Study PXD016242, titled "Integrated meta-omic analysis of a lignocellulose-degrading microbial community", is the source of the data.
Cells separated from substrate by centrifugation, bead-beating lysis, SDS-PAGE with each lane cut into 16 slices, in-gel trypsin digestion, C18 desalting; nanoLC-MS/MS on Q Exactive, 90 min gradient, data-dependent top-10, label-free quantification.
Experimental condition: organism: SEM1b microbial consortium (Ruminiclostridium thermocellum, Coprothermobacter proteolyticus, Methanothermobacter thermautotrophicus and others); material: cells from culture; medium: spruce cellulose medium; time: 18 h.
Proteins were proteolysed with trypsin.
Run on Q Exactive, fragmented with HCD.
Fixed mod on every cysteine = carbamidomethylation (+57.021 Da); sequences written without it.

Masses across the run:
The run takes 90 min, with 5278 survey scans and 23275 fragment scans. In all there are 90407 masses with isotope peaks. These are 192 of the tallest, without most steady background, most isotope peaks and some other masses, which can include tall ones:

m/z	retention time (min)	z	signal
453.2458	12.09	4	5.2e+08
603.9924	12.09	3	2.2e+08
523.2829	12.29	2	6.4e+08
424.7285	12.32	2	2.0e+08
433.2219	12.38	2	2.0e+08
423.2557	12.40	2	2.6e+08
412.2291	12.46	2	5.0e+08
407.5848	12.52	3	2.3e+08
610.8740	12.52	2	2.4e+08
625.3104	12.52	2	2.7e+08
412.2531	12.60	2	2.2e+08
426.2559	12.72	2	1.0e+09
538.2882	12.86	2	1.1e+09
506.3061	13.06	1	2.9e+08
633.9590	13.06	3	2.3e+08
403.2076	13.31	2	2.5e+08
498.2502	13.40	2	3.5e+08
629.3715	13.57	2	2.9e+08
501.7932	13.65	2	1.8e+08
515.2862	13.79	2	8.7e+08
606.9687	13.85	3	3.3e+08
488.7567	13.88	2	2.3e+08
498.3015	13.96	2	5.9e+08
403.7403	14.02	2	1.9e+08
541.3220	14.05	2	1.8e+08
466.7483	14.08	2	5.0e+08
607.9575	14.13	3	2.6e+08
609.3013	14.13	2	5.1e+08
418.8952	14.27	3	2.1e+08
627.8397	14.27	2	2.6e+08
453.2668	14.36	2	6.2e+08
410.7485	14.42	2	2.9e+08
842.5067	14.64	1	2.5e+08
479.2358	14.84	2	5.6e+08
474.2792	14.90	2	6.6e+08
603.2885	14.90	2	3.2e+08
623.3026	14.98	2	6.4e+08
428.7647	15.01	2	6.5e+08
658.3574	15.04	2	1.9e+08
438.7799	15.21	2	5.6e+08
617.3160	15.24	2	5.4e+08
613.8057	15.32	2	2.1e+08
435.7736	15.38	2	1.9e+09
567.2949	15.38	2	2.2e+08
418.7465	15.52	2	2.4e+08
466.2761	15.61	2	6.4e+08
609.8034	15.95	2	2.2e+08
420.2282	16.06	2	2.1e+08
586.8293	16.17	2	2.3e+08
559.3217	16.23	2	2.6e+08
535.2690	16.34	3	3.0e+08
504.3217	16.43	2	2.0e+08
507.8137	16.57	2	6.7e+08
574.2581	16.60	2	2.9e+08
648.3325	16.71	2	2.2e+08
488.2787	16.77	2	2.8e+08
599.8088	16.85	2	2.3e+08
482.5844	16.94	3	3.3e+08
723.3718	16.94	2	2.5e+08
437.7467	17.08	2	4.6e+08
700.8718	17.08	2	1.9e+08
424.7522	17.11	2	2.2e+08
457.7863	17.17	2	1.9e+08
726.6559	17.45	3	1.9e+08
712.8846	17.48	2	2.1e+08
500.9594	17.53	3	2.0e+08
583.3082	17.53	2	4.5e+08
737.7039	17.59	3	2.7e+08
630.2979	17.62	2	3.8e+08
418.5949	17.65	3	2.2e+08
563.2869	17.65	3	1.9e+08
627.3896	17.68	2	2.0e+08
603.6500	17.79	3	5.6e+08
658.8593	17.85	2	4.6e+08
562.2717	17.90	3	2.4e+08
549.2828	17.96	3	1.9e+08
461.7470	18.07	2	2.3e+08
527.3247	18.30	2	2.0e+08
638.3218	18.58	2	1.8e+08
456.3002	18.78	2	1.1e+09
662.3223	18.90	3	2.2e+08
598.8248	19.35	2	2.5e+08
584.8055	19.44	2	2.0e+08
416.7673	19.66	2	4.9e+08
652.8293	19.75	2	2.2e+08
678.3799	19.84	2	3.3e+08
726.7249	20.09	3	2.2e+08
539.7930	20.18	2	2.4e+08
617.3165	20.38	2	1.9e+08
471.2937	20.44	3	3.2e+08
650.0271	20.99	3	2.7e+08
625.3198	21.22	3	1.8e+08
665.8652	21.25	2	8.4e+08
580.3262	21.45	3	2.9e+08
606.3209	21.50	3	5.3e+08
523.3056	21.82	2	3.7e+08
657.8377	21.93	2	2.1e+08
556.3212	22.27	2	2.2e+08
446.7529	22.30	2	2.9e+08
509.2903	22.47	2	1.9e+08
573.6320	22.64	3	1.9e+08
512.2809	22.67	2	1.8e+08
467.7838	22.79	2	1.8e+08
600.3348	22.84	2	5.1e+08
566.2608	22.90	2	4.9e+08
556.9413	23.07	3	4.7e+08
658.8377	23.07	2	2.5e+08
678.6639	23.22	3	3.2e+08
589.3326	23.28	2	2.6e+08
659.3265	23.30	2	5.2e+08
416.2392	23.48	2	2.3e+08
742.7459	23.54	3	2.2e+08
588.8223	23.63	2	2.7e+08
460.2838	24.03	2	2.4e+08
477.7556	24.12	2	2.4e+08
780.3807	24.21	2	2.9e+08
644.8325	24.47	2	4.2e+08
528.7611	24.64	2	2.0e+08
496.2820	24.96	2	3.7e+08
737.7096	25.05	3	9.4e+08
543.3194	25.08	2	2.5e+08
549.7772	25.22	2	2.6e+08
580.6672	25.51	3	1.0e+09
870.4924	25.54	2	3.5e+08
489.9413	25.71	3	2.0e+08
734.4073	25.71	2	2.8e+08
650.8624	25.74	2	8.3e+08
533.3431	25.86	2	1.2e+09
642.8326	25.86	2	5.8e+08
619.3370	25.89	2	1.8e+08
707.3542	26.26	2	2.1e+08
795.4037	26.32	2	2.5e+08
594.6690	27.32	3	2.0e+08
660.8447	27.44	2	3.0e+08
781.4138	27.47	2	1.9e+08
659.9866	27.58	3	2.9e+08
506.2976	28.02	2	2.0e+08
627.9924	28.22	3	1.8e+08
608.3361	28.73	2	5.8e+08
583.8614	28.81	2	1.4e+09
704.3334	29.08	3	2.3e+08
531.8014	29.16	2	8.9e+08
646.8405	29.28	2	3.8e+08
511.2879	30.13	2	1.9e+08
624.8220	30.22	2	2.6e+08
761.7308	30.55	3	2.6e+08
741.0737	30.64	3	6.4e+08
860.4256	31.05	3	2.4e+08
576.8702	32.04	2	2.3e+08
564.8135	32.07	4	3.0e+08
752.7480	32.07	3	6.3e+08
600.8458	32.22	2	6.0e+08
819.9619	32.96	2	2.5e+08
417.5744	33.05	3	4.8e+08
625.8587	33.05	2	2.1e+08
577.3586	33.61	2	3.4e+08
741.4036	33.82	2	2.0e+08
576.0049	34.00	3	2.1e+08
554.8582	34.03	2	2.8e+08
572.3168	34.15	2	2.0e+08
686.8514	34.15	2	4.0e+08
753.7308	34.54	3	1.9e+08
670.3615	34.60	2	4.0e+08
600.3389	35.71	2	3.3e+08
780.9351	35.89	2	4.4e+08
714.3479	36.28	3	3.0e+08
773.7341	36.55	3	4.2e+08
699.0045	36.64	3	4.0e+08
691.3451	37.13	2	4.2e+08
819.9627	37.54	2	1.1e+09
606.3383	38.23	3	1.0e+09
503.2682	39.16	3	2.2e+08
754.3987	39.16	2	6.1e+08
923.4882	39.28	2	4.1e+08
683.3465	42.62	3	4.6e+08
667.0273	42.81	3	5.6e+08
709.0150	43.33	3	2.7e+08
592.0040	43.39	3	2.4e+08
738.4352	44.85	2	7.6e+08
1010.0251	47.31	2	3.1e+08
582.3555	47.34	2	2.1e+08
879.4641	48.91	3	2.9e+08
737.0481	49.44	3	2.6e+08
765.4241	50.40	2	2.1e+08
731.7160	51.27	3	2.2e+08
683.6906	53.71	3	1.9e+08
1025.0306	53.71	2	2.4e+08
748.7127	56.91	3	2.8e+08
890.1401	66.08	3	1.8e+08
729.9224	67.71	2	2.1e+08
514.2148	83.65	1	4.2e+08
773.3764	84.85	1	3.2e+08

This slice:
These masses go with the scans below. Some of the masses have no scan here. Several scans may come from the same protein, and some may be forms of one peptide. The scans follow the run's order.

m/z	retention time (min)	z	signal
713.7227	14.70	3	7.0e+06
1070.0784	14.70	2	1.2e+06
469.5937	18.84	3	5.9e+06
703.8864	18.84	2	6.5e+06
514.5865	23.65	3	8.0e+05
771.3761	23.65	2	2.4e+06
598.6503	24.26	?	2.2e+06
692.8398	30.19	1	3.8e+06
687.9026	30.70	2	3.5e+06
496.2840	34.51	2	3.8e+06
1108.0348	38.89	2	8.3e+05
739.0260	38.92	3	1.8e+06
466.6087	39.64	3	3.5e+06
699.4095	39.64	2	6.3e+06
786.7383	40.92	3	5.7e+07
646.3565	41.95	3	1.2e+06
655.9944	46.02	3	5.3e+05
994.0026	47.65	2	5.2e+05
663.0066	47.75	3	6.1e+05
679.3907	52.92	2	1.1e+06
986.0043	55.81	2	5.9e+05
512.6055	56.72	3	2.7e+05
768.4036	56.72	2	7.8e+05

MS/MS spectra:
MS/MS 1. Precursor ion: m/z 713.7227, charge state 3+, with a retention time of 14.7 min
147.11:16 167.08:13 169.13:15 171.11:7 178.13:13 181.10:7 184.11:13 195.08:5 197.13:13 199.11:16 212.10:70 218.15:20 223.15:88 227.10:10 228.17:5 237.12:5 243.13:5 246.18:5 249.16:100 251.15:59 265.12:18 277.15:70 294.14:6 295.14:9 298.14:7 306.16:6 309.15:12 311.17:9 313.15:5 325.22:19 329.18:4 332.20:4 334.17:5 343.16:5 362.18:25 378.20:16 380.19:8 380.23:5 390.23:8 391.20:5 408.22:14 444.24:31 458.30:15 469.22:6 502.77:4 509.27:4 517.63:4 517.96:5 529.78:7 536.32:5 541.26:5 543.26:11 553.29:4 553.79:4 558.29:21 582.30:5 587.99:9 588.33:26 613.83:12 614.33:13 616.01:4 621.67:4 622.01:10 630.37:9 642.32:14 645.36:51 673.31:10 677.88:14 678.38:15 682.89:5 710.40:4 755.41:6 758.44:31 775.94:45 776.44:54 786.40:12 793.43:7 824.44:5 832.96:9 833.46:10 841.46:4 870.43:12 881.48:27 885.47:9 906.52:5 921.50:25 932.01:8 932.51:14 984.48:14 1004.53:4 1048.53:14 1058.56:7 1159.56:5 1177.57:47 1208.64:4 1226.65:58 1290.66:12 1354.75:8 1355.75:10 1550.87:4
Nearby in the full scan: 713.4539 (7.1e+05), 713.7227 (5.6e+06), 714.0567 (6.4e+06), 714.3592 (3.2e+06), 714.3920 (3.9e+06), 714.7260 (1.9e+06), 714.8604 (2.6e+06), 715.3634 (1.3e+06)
Possible sequences:
1. IYTPNPVKPAHYIGPTGSVK: 99%
Interpreted peaks:
mz,ion
147.11,y1
228.17,y2-H2O
246.18,y2
249.16,a2
277.15,b2
295.14,int TPN-H2O
306.16,int PAH
309.15,int PNP
311.17,int NPV
313.15,int TPN
325.22,int PVK
334.17,int YIG
343.16,int PTGS
378.20,b3
390.23,y4
408.22,int PNPV
469.22,int PAHY
529.78,y10 2+
536.32,int PNPVK
582.30,int PAHYI
587.99,y17 3+
588.33,y6
613.83,y12 2+
614.33,y12 2+ 13C
621.67,y18 3+
630.37,int PVKPAH
645.36,y7
677.88,y13 2+
678.38,y13 2+ 13C
758.44,y8
775.94,y15 2+
776.44,y15 2+ 13C
824.44,y16-NH3 2+
832.96,y16 2+
833.46,y16 2+ 13C
881.48,y17 2+
921.50,y9
932.01,y18 2+
932.51,y18 2+ 13C
1004.53,y19-H2O 2+
1058.56,y10
1208.64,y12-H2O
1226.65,y12
1354.75,y13
1355.75,y13 13C
1550.87,y15

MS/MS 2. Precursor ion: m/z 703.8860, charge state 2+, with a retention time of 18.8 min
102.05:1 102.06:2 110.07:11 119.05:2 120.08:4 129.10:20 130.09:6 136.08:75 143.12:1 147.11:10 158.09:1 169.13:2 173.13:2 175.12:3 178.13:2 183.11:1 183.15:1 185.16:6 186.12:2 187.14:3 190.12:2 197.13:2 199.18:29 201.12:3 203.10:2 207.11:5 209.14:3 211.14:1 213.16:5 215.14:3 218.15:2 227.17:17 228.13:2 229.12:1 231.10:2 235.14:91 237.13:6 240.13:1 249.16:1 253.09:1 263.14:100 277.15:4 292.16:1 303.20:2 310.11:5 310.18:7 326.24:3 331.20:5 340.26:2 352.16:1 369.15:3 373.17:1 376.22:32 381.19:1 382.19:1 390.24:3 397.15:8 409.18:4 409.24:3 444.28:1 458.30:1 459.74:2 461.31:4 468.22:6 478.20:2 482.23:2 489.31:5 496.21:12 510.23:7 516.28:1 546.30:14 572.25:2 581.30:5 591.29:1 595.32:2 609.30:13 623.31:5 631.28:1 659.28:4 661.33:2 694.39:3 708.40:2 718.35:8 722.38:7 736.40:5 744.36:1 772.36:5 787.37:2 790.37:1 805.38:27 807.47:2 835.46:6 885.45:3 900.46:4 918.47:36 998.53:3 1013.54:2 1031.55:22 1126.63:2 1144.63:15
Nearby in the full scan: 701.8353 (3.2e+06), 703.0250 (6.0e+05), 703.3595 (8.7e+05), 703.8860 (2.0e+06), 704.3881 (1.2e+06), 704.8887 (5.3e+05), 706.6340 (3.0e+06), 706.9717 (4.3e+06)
Possible sequences:
1. YVIILSGDHVYK: 99%
Interpreted peaks:
mz,ion
110.07,immonium H
129.10,y1-H2O
130.09,y1-NH3
136.08,immonium Y
147.11,y1
173.13,int LS-CO
183.11,int LS-H2O
185.16,int VI-CO
199.18,int II-CO
201.12,int LS
209.14,int HV-CO
213.16,int VI
227.17,int II
235.14,a2
237.13,int HV
253.09,int DH
263.14,b2
292.16,y2-H2O
310.11,int GDH
310.18,y2
326.24,int VII
340.26,int IIL
352.16,int DHV
373.17,int LSGD
376.22,b3
397.15,int SGDH
409.18,int GDHV
409.24,y3
459.74,y8 2+
461.31,a4
489.31,b4
516.28,y9 2+
546.30,y4
661.33,y5
718.35,y6
787.37,y7-H2O
805.38,y7
900.46,y8-H2O
918.47,y8
998.53,b9
1013.54,y9-H2O
1031.55,y9
1126.63,y10-H2O
1144.63,y10

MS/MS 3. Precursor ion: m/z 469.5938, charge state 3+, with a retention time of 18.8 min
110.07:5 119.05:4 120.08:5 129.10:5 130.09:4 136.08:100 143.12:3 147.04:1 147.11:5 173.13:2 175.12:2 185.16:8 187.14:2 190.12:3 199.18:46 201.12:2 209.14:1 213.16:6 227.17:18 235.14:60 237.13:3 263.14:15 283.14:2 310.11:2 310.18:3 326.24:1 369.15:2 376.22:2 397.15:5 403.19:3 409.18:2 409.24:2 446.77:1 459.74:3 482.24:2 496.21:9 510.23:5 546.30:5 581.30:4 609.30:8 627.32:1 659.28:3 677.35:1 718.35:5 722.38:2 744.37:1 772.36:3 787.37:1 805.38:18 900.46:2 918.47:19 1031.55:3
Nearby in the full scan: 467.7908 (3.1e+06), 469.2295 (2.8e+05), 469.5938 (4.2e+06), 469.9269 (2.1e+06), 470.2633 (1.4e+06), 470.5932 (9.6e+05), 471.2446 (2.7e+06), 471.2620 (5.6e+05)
The same neutral mass as scan 2, in a different charge state and at about the same time. Recurring here: scan 2's y2, y3, y4, y6, y7, y8, y8 2+ and y9.
Possible sequences:
1. YVIILSGDHVYK: 99%
Interpreted peaks:
mz,ion
110.07,immonium H
129.10,y1-H2O
130.09,y1-NH3
136.08,immonium Y
147.11,y1
173.13,int LS-CO
185.16,int VI-CO
199.18,int II-CO
201.12,int LS
209.14,int HV-CO
213.16,int VI
227.17,int II
235.14,a2
237.13,int HV
263.14,b2
310.11,int GDH
310.18,y2
326.24,int VII
376.22,b3
397.15,int SGDH
403.19,y7 2+
409.18,int GDHV
409.24,y3
459.74,y8 2+
546.30,y4
718.35,y6
787.37,y7-H2O
805.38,y7
900.46,y8-H2O
918.47,y8
1031.55,y9

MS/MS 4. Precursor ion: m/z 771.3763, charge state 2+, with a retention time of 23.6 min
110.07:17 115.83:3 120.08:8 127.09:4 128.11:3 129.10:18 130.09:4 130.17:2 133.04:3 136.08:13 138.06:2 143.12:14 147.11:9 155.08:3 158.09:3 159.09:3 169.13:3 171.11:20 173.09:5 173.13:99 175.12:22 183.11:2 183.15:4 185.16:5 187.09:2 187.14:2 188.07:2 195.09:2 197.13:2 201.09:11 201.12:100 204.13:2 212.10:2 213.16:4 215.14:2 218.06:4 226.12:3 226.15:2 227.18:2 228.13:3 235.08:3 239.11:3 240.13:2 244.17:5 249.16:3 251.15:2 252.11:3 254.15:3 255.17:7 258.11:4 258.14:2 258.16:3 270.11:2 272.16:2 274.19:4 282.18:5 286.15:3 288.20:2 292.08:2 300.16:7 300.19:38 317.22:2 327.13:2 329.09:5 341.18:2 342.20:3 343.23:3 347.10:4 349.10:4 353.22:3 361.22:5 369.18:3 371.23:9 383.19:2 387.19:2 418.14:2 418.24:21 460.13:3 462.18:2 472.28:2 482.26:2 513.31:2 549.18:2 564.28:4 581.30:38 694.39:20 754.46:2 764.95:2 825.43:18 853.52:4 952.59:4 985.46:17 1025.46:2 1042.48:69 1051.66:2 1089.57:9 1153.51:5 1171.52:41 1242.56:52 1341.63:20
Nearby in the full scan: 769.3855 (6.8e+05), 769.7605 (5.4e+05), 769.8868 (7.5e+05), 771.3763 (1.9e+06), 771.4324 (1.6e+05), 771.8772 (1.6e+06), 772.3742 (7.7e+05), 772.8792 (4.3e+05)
Possible sequences:
1. SIVAEGCMIYGSVR: 99%
Interpreted peaks:
mz,ion
133.04,immonium C(cam)
136.08,immonium Y
143.12,int VA-CO
158.09,y1-NH3
171.11,int VA
173.09,int AE-CO
173.13,a2
175.12,y1
183.11,b2-H2O
185.16,int IV-CO
201.09,int AE
201.12,b2
213.16,int IV
218.06,int GC
258.11,int AEG
274.19,y2
282.18,b3-H2O
292.08,int CM
300.16,int VAE
300.19,b3
329.09,int EGC-H2O
343.23,a4
347.10,int EGC
349.10,int GCM
353.22,b4-H2O
361.22,y3
371.23,b4
418.14,int AEGC
418.24,y4
462.18,int GCMI
482.26,b5-H2O
564.28,y5-NH3
581.30,y5
694.39,y6
825.43,y7
985.46,y8
1025.46,y9-NH3
1042.48,y9
1153.51,y10-H2O
1171.52,y10
1242.56,y11
1341.63,y12

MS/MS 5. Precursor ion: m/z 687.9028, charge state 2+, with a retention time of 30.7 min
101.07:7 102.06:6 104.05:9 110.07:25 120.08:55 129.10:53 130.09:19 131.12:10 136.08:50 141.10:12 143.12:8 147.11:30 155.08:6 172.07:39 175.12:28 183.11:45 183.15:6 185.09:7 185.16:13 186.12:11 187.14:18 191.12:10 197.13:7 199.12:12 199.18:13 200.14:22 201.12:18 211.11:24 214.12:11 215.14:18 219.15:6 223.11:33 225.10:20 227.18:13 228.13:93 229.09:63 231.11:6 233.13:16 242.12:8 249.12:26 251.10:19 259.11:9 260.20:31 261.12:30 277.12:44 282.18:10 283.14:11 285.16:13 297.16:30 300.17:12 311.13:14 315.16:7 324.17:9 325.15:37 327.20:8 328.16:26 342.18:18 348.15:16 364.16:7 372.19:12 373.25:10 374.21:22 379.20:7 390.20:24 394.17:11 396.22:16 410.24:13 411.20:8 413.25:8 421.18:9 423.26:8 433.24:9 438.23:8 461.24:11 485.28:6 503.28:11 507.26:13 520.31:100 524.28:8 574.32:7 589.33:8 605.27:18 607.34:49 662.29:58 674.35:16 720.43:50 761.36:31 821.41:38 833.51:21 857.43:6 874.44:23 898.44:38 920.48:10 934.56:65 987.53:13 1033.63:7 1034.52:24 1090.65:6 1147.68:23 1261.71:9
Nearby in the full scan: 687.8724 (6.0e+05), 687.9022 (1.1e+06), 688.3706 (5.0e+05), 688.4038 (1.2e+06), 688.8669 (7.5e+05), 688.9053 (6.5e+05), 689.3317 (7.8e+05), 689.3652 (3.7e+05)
Possible sequences:
1. INGGVTILSPYLK: 99%
Interpreted peaks:
mz,ion
129.10,y1-H2O
130.09,y1-NH3
136.08,immonium Y
147.11,y1
200.14,a2
211.11,b2-NH3
214.12,int GGV
228.13,b2
229.09,int NGG
260.20,y2
285.16,b3
315.16,int GGVT
324.17,b4-H2O
325.15,b4-NH3
328.16,int NGGV
342.18,b4
348.15,int SPY
374.21,int PYL
423.26,y3
461.24,int LSPY
503.28,y4-NH3
520.31,y4
524.28,b6-H2O
589.33,y5-H2O
607.34,y5
720.43,y6
833.51,y7
934.56,y8
1033.63,y9
1090.65,y10
1147.68,y11
1261.71,y12

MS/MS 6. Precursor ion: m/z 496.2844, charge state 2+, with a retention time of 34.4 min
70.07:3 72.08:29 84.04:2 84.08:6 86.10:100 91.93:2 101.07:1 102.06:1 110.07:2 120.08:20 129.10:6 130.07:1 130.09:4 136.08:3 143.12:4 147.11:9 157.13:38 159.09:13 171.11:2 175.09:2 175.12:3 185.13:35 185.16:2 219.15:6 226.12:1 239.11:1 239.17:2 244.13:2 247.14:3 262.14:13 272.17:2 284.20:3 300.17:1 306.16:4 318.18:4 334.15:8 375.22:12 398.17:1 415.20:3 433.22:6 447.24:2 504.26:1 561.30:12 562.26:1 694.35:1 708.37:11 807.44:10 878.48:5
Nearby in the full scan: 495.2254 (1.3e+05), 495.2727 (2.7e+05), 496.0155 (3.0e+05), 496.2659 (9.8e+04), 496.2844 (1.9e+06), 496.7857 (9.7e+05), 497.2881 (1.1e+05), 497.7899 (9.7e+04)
Possible sequences:
1. LAVFWLDK: 99%
Interpreted peaks:
mz,ion
72.08,immonium V
84.08,immonium K-NH3
86.10,immonium L/I
120.08,immonium F
129.10,y1-H2O
130.09,y1-NH3
143.12,int AV-CO
147.11,y1
157.13,a2
159.09,immonium W
171.11,int AV
185.13,b2
219.15,int VF-CO
244.13,y2-H2O
247.14,int VF
262.14,y2
272.17,int WL-CO
284.20,b3
300.17,int WL
306.16,int FW-CO
318.18,int AVF
334.15,int FW
375.22,y3
415.20,int WLD
433.22,int VFW
447.24,int FWL
504.26,int AVFW
561.30,y4
562.26,int FWLD
708.37,y5
807.44,y6
878.48,y7

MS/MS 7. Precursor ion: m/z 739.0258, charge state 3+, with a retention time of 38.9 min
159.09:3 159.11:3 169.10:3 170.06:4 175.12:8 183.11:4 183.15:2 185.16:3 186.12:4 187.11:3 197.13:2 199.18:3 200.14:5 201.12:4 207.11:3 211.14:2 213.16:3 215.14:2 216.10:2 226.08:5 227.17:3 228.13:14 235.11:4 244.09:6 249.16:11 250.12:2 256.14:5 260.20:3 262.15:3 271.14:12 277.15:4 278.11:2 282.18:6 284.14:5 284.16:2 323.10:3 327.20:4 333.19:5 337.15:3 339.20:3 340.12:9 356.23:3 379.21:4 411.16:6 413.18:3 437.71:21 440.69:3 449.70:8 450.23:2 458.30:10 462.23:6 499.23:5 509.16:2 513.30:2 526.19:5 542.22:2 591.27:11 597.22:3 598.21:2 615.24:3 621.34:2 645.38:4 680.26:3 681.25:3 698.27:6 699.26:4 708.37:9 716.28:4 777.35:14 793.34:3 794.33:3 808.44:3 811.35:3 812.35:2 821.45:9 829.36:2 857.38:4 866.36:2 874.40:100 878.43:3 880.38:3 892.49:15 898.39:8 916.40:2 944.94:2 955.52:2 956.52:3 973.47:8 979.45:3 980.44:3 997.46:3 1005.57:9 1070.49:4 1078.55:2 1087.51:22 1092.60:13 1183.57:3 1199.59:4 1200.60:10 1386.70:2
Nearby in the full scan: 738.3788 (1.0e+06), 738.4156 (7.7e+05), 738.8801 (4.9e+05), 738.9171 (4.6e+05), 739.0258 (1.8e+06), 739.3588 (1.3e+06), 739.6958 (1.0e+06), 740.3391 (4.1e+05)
Possible sequences:
1. ENNADATISVINVPWEEASR: 99%
Interpreted peaks:
mz,ion
159.09,immonium W
159.11,int SV-CO
169.10,int SV-H2O
175.12,y1
183.11,int IS-H2O
185.16,int VI-CO
187.11,int SV
197.13,int VP
200.14,int IN-CO
201.12,int IS
213.16,int VI
215.14,int TI
216.10,a2
226.08,b2-H2O
228.13,int IN
244.09,b2
256.14,int PW-CO
262.15,y2
284.14,int PW
327.20,int VIN
333.19,y3
340.12,b3-H2O
411.16,b4-H2O
413.18,int PWE
437.71,y7 2+
462.23,y4
526.19,b5-H2O
542.22,int PWEE
591.27,y5
597.22,b6-H2O
598.21,b6-NH3
615.24,b6
698.27,b7-H2O
699.26,b7-NH3
716.28,b7
777.35,y6
811.35,b8-H2O
812.35,b8-NH3
829.36,b8
857.38,y7-NH3
874.40,y7
898.39,b9-H2O
916.40,b9
973.47,y8
997.46,b10-H2O
1070.49,y9-NH3
1087.51,y9
1183.57,y10-NH3
1200.60,y10
1386.70,y12

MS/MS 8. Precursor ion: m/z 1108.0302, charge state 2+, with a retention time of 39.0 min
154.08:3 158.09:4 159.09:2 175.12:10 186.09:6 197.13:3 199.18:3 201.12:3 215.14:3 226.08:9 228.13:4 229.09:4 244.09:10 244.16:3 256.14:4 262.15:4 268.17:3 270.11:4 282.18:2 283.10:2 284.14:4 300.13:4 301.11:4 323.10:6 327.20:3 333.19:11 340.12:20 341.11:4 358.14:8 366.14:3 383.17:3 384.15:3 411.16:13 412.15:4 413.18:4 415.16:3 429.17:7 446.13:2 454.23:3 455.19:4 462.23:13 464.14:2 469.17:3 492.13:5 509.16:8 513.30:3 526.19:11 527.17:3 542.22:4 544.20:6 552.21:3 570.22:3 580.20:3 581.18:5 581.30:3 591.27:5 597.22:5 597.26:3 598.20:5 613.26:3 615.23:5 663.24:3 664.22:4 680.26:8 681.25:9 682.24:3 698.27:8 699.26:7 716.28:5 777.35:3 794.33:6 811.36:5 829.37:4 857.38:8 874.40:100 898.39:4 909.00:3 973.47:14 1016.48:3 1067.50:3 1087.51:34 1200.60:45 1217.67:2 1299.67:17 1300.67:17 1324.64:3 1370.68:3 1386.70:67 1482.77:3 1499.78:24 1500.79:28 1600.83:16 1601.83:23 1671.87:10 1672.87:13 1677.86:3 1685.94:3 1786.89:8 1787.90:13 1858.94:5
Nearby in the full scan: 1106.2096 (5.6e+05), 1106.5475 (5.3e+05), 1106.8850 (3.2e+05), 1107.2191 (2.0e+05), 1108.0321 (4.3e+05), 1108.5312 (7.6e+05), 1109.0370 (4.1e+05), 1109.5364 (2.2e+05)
Same neutral mass as scan 7, in a different charge state and at about the same time. The peaks in common include scan 7's y4, y5, y6, y7, y8, y9, y10 and y12.
Possible sequences:
1. ENNADATISVINVPWEEASR: 99%
Interpreted peaks:
mz,ion
158.09,y1-NH3
159.09,immonium W
175.12,y1
186.09,int NA
197.13,int VP
201.12,int IS
215.14,int TI
226.08,b2-H2O
228.13,int IN
229.09,int NN
244.09,b2
256.14,int PW-CO
262.15,y2
284.14,int PW
300.13,int NNA
301.11,int NAD
327.20,int VIN
333.19,y3
340.12,b3-H2O
341.11,b3-NH3
358.14,b3
411.16,b4-H2O
412.15,b4-NH3
413.18,int PWE
415.16,int NNAD
429.17,b4
462.23,y4
526.19,b5-H2O
527.17,b5-NH3
542.22,int PWEE
544.20,b5
591.27,y5
597.22,b6-H2O
598.20,b6-NH3
613.26,int PWEEA
615.23,b6
698.27,b7-H2O
699.26,b7-NH3
716.28,b7
777.35,y6
811.36,b8-H2O
829.37,b8
857.38,y7-NH3
874.40,y7
898.39,b9-H2O
973.47,y8
1087.51,y9
1200.60,y10
1299.67,y11
1300.67,y11 13C
1324.64,b13-NH3
1386.70,y12
1482.77,y13-NH3
1499.78,y13
1500.79,y13 13C
1600.83,y14
1601.83,y14 13C
1671.87,y15
1672.87,y15 13C
1786.89,y16
1787.90,y16 13C

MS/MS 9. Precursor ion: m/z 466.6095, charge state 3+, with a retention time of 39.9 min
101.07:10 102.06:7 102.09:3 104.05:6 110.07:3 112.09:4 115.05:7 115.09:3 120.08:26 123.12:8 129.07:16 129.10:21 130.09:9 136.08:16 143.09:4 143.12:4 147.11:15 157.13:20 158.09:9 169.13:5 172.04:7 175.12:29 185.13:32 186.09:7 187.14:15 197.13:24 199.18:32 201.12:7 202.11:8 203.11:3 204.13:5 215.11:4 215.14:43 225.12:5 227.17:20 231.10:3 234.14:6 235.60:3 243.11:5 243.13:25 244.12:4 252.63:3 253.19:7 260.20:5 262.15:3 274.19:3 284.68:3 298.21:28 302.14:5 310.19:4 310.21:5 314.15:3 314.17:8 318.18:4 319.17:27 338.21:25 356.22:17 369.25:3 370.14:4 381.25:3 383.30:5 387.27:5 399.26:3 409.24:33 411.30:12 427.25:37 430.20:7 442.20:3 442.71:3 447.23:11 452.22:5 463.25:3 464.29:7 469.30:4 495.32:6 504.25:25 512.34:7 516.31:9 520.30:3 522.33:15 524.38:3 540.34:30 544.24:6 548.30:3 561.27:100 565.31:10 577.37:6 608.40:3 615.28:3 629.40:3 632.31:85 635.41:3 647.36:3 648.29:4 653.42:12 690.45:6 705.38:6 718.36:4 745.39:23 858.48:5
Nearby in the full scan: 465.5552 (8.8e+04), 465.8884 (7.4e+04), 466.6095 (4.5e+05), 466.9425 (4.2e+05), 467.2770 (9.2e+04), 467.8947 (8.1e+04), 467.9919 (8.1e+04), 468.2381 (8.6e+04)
Possible sequences:
1. EIIALLLAGGQGSR: 95%
Interpreted peaks:
mz,ion
101.07,immonium Q
102.06,a1
112.09,immonium R-NH3
115.05,int GG
129.07,int AG
157.13,int IA-CO
158.09,y1-NH3
175.12,y1
185.13,int IA
186.09,int GQ
199.18,int II-CO
215.11,y4-H2O 2+
215.14,a2
225.12,b2-H2O
227.17,int II
243.11,int GGQ
243.13,b2
244.12,y5-NH3 2+
252.63,y5 2+
262.15,y2
298.21,int IIA
302.14,y3-NH3
314.15,int AGGQ
319.17,y3
338.21,b3-H2O
356.22,b3
399.26,a4
409.24,b4-H2O
411.30,int IIAL
427.25,b4
430.20,y4-NH3
447.23,y4
504.25,y5
512.34,a5
522.33,b5-H2O
540.34,b5
544.24,y6-NH3
561.27,y6
615.28,y7-NH3
632.31,y7
635.41,b6-H2O
653.42,b6
745.39,y8
858.48,y9

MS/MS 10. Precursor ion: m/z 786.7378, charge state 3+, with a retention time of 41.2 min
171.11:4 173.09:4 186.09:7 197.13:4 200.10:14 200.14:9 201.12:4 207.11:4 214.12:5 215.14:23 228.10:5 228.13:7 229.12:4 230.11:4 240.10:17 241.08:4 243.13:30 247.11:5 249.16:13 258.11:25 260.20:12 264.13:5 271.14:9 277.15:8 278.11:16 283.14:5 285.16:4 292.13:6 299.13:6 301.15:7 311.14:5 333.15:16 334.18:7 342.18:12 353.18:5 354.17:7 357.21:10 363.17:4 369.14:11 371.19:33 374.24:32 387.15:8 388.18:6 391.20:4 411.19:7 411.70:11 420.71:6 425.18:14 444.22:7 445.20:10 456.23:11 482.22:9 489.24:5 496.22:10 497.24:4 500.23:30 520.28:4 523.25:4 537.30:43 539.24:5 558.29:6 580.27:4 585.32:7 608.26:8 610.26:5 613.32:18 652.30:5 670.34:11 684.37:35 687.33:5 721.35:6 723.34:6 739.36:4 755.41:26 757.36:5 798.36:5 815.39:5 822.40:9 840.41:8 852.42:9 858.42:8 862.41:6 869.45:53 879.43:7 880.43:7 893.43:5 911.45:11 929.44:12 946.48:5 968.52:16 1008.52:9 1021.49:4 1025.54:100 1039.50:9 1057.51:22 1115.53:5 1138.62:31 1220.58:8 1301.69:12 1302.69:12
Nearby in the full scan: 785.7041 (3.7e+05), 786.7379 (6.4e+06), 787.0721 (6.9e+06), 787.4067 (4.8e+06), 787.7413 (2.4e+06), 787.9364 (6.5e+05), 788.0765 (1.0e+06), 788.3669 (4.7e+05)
Possible sequences: not identified

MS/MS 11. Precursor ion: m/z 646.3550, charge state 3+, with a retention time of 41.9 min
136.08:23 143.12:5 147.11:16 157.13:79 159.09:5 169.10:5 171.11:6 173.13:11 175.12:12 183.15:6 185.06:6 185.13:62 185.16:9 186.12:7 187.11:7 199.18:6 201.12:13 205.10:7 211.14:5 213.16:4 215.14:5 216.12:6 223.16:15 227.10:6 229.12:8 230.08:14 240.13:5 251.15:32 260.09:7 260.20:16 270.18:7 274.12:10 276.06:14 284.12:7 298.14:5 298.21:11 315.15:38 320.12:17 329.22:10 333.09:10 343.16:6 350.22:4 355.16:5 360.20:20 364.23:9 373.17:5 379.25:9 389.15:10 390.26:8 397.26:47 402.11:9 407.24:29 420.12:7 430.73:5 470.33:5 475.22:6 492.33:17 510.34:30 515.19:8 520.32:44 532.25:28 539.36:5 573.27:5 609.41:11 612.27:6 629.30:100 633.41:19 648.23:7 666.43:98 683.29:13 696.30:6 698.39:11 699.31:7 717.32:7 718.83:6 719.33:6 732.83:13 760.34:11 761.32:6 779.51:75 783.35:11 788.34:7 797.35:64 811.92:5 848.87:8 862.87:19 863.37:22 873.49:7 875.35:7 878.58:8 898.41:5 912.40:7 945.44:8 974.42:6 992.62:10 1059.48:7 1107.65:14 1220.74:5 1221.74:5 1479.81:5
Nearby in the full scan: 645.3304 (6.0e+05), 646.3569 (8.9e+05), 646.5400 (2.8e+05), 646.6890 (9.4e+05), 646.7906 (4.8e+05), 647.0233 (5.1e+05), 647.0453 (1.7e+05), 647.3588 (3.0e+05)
Possible sequences:
1. ALLCDGSLDNVLGVIHIK: 99%
Interpreted peaks:
mz,ion
147.11,y1
157.13,a2
185.13,b2
260.09,int DGS
260.20,y2
270.18,int VLG
298.21,b3
333.09,int CDG
343.16,int LDN
350.22,int VIH
364.23,int IHI
373.17,int DGSL
379.25,y3-H2O
389.15,int LCD
390.26,y7 2+
397.26,y3
407.24,int GVIH
420.12,int CDGS
492.33,y4-H2O
510.34,y4
573.27,b5
609.41,y5
612.27,b6-H2O
666.43,y6
699.31,b7-H2O
717.32,b7
779.51,y7
811.92,y15-NH3 2+
878.58,y8
945.44,b9
992.62,y9
1059.48,b10
1107.65,y10
1220.74,y11
1221.74,y11 13C
1479.81,y14

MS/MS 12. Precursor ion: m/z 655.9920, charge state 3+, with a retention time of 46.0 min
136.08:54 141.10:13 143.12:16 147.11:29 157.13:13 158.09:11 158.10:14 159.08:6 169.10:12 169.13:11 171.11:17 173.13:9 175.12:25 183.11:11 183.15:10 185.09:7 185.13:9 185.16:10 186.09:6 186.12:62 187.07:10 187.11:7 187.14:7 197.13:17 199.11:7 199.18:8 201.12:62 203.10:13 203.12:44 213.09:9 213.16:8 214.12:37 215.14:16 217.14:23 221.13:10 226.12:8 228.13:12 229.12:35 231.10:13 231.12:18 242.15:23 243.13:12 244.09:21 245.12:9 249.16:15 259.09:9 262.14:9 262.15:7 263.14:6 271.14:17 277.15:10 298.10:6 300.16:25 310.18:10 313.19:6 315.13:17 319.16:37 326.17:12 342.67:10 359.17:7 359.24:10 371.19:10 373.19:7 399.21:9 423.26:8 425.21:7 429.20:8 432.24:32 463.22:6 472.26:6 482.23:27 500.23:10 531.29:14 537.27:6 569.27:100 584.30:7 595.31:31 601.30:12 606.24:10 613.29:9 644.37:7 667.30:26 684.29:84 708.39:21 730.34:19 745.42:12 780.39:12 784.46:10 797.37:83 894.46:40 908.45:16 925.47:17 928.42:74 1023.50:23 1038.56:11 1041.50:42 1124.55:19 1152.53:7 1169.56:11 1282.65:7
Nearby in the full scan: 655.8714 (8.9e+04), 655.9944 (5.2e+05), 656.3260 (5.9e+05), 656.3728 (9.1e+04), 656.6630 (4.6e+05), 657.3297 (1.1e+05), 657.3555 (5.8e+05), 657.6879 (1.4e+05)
Possible sequences:
1. NVGVNEALQLMLDSGYSR: 99%
Interpreted peaks:
mz,ion
136.08,immonium Y
157.13,int AL-CO
158.09,y1-NH3
175.12,y1
185.13,int AL
186.12,a2
201.12,int LD-CO
214.12,b2
229.12,int LD
242.15,int LQ
244.09,int NE
245.12,y2-NH3
262.15,y2
271.14,b3
313.19,int ALQ
315.13,int NEA
373.19,int QLM
425.21,y3
482.23,y4
569.27,y5
613.29,b6
667.30,b7-NH3
684.29,y6
780.39,b8-NH3
797.37,y7
908.45,b9-NH3
925.47,b9
928.42,y8
1023.50,y9-H2O
1038.56,b10
1041.50,y9
1152.53,y10-NH3
1169.56,y10
1282.65,y11

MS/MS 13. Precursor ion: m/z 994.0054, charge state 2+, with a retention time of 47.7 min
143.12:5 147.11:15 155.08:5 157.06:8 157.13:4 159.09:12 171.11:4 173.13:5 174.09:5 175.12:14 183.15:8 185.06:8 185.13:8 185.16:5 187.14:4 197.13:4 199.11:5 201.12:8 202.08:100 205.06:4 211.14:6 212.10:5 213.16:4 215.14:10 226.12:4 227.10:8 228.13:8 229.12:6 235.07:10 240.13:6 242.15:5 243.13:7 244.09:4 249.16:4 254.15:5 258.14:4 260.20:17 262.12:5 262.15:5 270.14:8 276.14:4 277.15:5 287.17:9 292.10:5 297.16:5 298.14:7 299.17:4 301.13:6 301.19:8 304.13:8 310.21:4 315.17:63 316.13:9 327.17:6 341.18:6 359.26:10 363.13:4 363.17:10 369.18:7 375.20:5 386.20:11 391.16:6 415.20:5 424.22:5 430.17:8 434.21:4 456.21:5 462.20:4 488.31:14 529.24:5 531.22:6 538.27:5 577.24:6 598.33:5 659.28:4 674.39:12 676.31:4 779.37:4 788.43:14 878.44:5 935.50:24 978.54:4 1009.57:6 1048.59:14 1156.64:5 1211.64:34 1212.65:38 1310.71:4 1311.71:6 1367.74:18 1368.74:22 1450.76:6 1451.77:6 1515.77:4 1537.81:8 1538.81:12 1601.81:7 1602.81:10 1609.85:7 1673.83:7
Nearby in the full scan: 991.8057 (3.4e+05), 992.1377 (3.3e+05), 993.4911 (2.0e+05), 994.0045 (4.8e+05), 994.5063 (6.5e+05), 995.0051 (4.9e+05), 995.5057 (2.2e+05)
Possible sequences:
1. SNLASM(+15.99)GVYIFNWEVLK: 99%
Interpreted peaks:
mz,ion
147.11,y1
157.13,int LA-CO
159.09,immonium W
174.09,a2
185.06,b2-NH3
185.13,int LA
185.16,int VL-CO
201.12,int EV-CO
202.08,b2
205.06,int M(+15.99)G
213.16,int VL
228.13,int NL
229.12,int EV
235.07,int SM(+15.99)
249.16,int YI-CO
260.20,y2
262.12,int FN
277.15,int YI
287.17,a3
292.10,int SM(+15.99)G
297.16,b3-H2O
298.14,b3-NH3
299.17,int NLA
301.13,int NW
304.13,int M(+15.99)GV
315.17,b3
316.13,int WE
359.26,y3
363.13,int ASM(+15.99)G
369.18,b4-NH3
375.20,int IFN
386.20,b4
391.16,int SM(+15.99)GV
415.20,int WEV
424.22,int YIF
430.17,int NWE
456.21,b5-NH3
488.31,y4
529.24,int NWEV
538.27,int YIFN
577.24,int FNWE
659.28,b7-H2O
674.39,y5
788.43,y6
935.50,y7
1048.59,y8
1211.64,y9
1212.65,y9 13C
1310.71,y10
1311.71,y10 13C
1367.74,y11
1368.74,y11 13C
1450.76,y12-CH4SO
1451.77,y12-CH4SO 13C
1537.81,y13-CH4SO
1538.81,y13-CH4SO 13C
1601.81,y13
1602.81,y13 13C

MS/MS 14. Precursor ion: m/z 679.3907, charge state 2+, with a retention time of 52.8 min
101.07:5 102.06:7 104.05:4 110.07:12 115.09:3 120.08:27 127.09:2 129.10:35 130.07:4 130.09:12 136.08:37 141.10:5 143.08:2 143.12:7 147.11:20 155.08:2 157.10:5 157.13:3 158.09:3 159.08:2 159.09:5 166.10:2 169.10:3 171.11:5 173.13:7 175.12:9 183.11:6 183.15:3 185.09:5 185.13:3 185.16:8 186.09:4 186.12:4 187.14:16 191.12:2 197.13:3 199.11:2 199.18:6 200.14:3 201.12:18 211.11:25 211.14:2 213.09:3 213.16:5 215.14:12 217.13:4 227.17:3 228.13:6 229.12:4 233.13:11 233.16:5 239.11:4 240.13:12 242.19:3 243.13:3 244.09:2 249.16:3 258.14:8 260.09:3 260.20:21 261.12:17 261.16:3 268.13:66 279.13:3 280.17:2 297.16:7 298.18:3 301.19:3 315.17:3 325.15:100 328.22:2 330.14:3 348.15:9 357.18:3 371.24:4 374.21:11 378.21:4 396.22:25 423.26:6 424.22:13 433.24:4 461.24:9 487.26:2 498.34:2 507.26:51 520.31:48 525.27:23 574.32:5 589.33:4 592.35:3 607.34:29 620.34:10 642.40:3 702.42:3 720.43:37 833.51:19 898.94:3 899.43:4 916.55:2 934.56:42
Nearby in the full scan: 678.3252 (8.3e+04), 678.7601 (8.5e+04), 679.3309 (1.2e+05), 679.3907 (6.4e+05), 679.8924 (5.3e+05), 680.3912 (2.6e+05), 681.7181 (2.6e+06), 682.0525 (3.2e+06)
Relative to scan 5, this peptide measures about 17.02 Da lighter. Recurring here: scan 5's y1, y2, y3, y4, y5, y6, y7 and y8. Shifted by that mass: that scan's b2 to 211.11, b3 to 268.13, b4 to 325.15.
Possible sequences:
1. IN(-17.03)GGVTILSPYLK: 65%
Interpreted peaks:
mz,ion
129.10,y1-H2O
130.09,y1-NH3
136.08,immonium Y
147.11,y1
157.10,int GV
173.13,int VT-CO
183.11,a2
185.09,int SP
187.14,int TI-CO
197.13,int TI-H2O
199.18,int IL-CO
201.12,int VT
211.11,b2
215.14,int TI
227.17,int IL
233.13,int PY-CO
240.13,a3
242.19,y2-H2O
258.14,int GVT
260.20,y2
261.12,int PY
268.13,b3
280.17,int LSP-H2O
297.16,a4
298.18,int LSP
315.17,int GGVT
325.15,b4
328.22,int TIL
330.14,int SPY-H2O
348.15,int SPY
374.21,int PYL
396.22,a5
423.26,y3
424.22,b5
461.24,int LSPY
507.26,b6-H2O
520.31,y4
525.27,b6
589.33,y5-H2O
607.34,y5
620.34,b7-H2O
702.42,y6-H2O
720.43,y6
833.51,y7
916.55,y8-H2O
934.56,y8

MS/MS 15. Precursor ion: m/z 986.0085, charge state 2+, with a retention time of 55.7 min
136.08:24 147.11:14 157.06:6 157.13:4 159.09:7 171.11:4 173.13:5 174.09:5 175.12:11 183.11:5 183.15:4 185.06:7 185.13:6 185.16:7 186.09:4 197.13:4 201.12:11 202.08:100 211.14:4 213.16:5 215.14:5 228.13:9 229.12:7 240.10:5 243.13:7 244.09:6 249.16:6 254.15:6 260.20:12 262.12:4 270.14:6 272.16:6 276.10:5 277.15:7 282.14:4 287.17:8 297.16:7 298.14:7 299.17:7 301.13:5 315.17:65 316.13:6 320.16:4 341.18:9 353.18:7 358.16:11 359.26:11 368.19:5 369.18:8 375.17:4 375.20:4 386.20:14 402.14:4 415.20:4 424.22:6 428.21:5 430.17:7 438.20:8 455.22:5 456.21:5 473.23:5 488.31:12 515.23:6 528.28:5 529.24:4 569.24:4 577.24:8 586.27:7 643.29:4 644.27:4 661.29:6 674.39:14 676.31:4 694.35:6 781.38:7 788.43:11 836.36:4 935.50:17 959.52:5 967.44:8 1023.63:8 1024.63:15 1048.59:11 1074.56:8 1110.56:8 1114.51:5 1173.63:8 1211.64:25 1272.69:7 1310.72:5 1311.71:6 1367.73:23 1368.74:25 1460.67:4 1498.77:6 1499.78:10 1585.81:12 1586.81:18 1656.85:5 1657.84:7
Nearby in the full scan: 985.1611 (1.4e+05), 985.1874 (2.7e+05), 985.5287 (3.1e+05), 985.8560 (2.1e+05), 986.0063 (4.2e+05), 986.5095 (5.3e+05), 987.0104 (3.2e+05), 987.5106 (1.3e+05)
Relative to scan 13, this peptide measures about 15.99 Da lighter. Recurring here: that scan's y4, y5, y6, y7, y8, y9, y10 and y11. Moved by the same mass: that scan's y13 to 1585.81.
Possible sequences:
1. SNLASMGVYIFNWEVLK: 99%
Interpreted peaks:
mz,ion
136.08,immonium Y
147.11,y1
157.13,int LA-CO
159.09,immonium W
174.09,a2
185.06,b2-NH3
185.13,int LA
185.16,int VL-CO
201.12,int EV-CO
202.08,b2
213.16,int VL
228.13,int NL
229.12,int EV
249.16,int YI-CO
254.15,int LAS-H2O
260.20,y2
262.12,int FN
272.16,int LAS
276.10,int SMG
277.15,int YI
287.17,a3
297.16,b3-H2O
298.14,b3-NH3
299.17,int NLA
301.13,int NW
315.17,b3
316.13,int WE
320.16,int GVY
359.26,y3
368.19,b4-H2O
369.18,b4-NH3
375.17,int SMGV
375.20,int IFN
386.20,b4
415.20,int WEV
424.22,int YIF
430.17,int NWE
455.22,b5-H2O
456.21,b5-NH3
473.23,b5
488.31,y4
528.28,int WEVL
529.24,int NWEV
577.24,int FNWE
586.27,b6-H2O
643.29,b7-H2O
644.27,b7-NH3
661.29,b7
674.39,y5
788.43,y6
935.50,y7
1048.59,y8
1211.64,y9
1310.72,y10
1311.71,y10 13C
1367.73,y11
1368.74,y11 13C
1498.77,y12
1499.78,y12 13C
1585.81,y13
1586.81,y13 13C
1656.85,y14
1657.84,y14 13C

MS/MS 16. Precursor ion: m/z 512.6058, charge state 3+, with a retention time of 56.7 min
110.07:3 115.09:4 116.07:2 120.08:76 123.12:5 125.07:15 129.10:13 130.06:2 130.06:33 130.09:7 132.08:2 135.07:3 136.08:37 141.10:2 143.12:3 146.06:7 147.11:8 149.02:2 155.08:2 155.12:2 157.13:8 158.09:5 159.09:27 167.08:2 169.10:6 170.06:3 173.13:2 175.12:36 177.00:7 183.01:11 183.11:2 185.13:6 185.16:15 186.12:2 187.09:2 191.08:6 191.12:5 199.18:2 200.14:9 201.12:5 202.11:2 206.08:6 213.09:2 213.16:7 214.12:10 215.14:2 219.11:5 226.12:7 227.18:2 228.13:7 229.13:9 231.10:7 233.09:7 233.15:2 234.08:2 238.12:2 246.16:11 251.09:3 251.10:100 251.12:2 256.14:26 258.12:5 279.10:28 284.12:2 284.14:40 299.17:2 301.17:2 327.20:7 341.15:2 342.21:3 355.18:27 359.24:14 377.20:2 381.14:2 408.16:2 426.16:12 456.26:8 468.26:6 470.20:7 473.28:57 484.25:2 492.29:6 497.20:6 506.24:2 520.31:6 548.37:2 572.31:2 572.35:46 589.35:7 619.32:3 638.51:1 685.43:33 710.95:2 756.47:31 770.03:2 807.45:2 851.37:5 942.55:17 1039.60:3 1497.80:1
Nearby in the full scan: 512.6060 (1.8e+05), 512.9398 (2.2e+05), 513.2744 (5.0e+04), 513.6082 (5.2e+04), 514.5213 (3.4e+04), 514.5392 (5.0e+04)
Possible sequences:
1. DYFAPWALVNLAR: 99%
Interpreted peaks:
mz,ion
120.08,immonium F
136.08,immonium Y
141.10,int AP-CO
157.13,int AL-CO
158.09,y1-NH3
159.09,immonium W
169.10,int AP
175.12,y1
185.13,int AL
185.16,int LV-CO
186.12,int VN-CO
191.12,int FA-CO
200.14,int NL-CO
213.16,int LV
214.12,int VN
219.11,int FA
228.13,int NL
229.13,y2-NH3
246.16,y2
251.10,a2
256.14,int PW-CO
258.12,int WA
279.10,b2
284.14,int PW
299.17,int NLA
327.20,int LVN
342.21,y3-NH3
355.18,int APW
359.24,y3
408.16,b3-H2O
426.16,b3
456.26,y4-NH3
468.26,int PWAL
473.28,y4
497.20,b4
520.31,y9 2+
572.35,y5
685.43,y6
756.47,y7
851.37,b7
942.55,y8
1039.60,y9

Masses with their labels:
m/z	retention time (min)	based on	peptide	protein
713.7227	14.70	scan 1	IYTPNPVKPAHYIGPTGSVK	glgC
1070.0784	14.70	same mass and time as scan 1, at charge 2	IYTPNPVKPAHYIGPTGSVK	glgC
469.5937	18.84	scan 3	YVIILSGDHVYK	glgC
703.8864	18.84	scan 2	YVIILSGDHVYK	glgC
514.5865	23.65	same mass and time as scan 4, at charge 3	SIVAEGCMIYGSVR	glgC
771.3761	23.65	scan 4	SIVAEGCMIYGSVR	glgC
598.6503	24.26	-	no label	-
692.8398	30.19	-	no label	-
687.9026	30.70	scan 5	INGGVTILSPYLK	glgC
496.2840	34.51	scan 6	LAVFWLDK	CBS domain protein (B5Y9X2)
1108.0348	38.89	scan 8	ENNADATISVINVPWEEASR	glgC
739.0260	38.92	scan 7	ENNADATISVINVPWEEASR	glgC
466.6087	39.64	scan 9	EIIALLLAGGQGSR	glgC
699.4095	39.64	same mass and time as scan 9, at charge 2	EIIALLLAGGQGSR	glgC
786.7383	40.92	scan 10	no label	-
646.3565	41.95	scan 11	ALLCDGSLDNVLGVIHIK	CBS domain protein (B5Y9X2)
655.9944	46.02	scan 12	NVGVNEALQLMLDSGYSR	CBS domain protein (B5Y9X2)
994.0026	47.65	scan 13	SNLASM(+15.99)GVYIFNWEVLK	glgC
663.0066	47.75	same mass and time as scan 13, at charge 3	SNLASM(+15.99)GVYIFNWEVLK	glgC
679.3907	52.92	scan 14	IN(-17.03)GGVTILSPYLK (uncertain)	glgC, if the peptide is right
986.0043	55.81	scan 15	SNLASMGVYIFNWEVLK	glgC
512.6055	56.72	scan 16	DYFAPWALVNLAR	CBS domain protein (B5Y9X2)
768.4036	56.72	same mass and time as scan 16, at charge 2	DYFAPWALVNLAR	CBS domain protein (B5Y9X2)

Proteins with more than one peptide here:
- Scans 1, 2, 3, 4, 5, 7, 8, 9, 13 and 15: 7 peptides of Glucose-1-phosphate adenylyltransferase (glgC, A3DK82, Acetivibrio thermocellus). These scans cover residues 5-18, 81-93, 121-132, 144-163, 187-203, 275-294 and 296-309 of its 426 residues. Scan 14 may belong here too.
- Scans 6, 11, 12 and 16: 4 peptides of CBS domain protein (COPRO5265_1266, B5Y9X2, Coprothermobacter proteolyticus). These scans cover residues 127-139 and 218-261 of its 434 residues.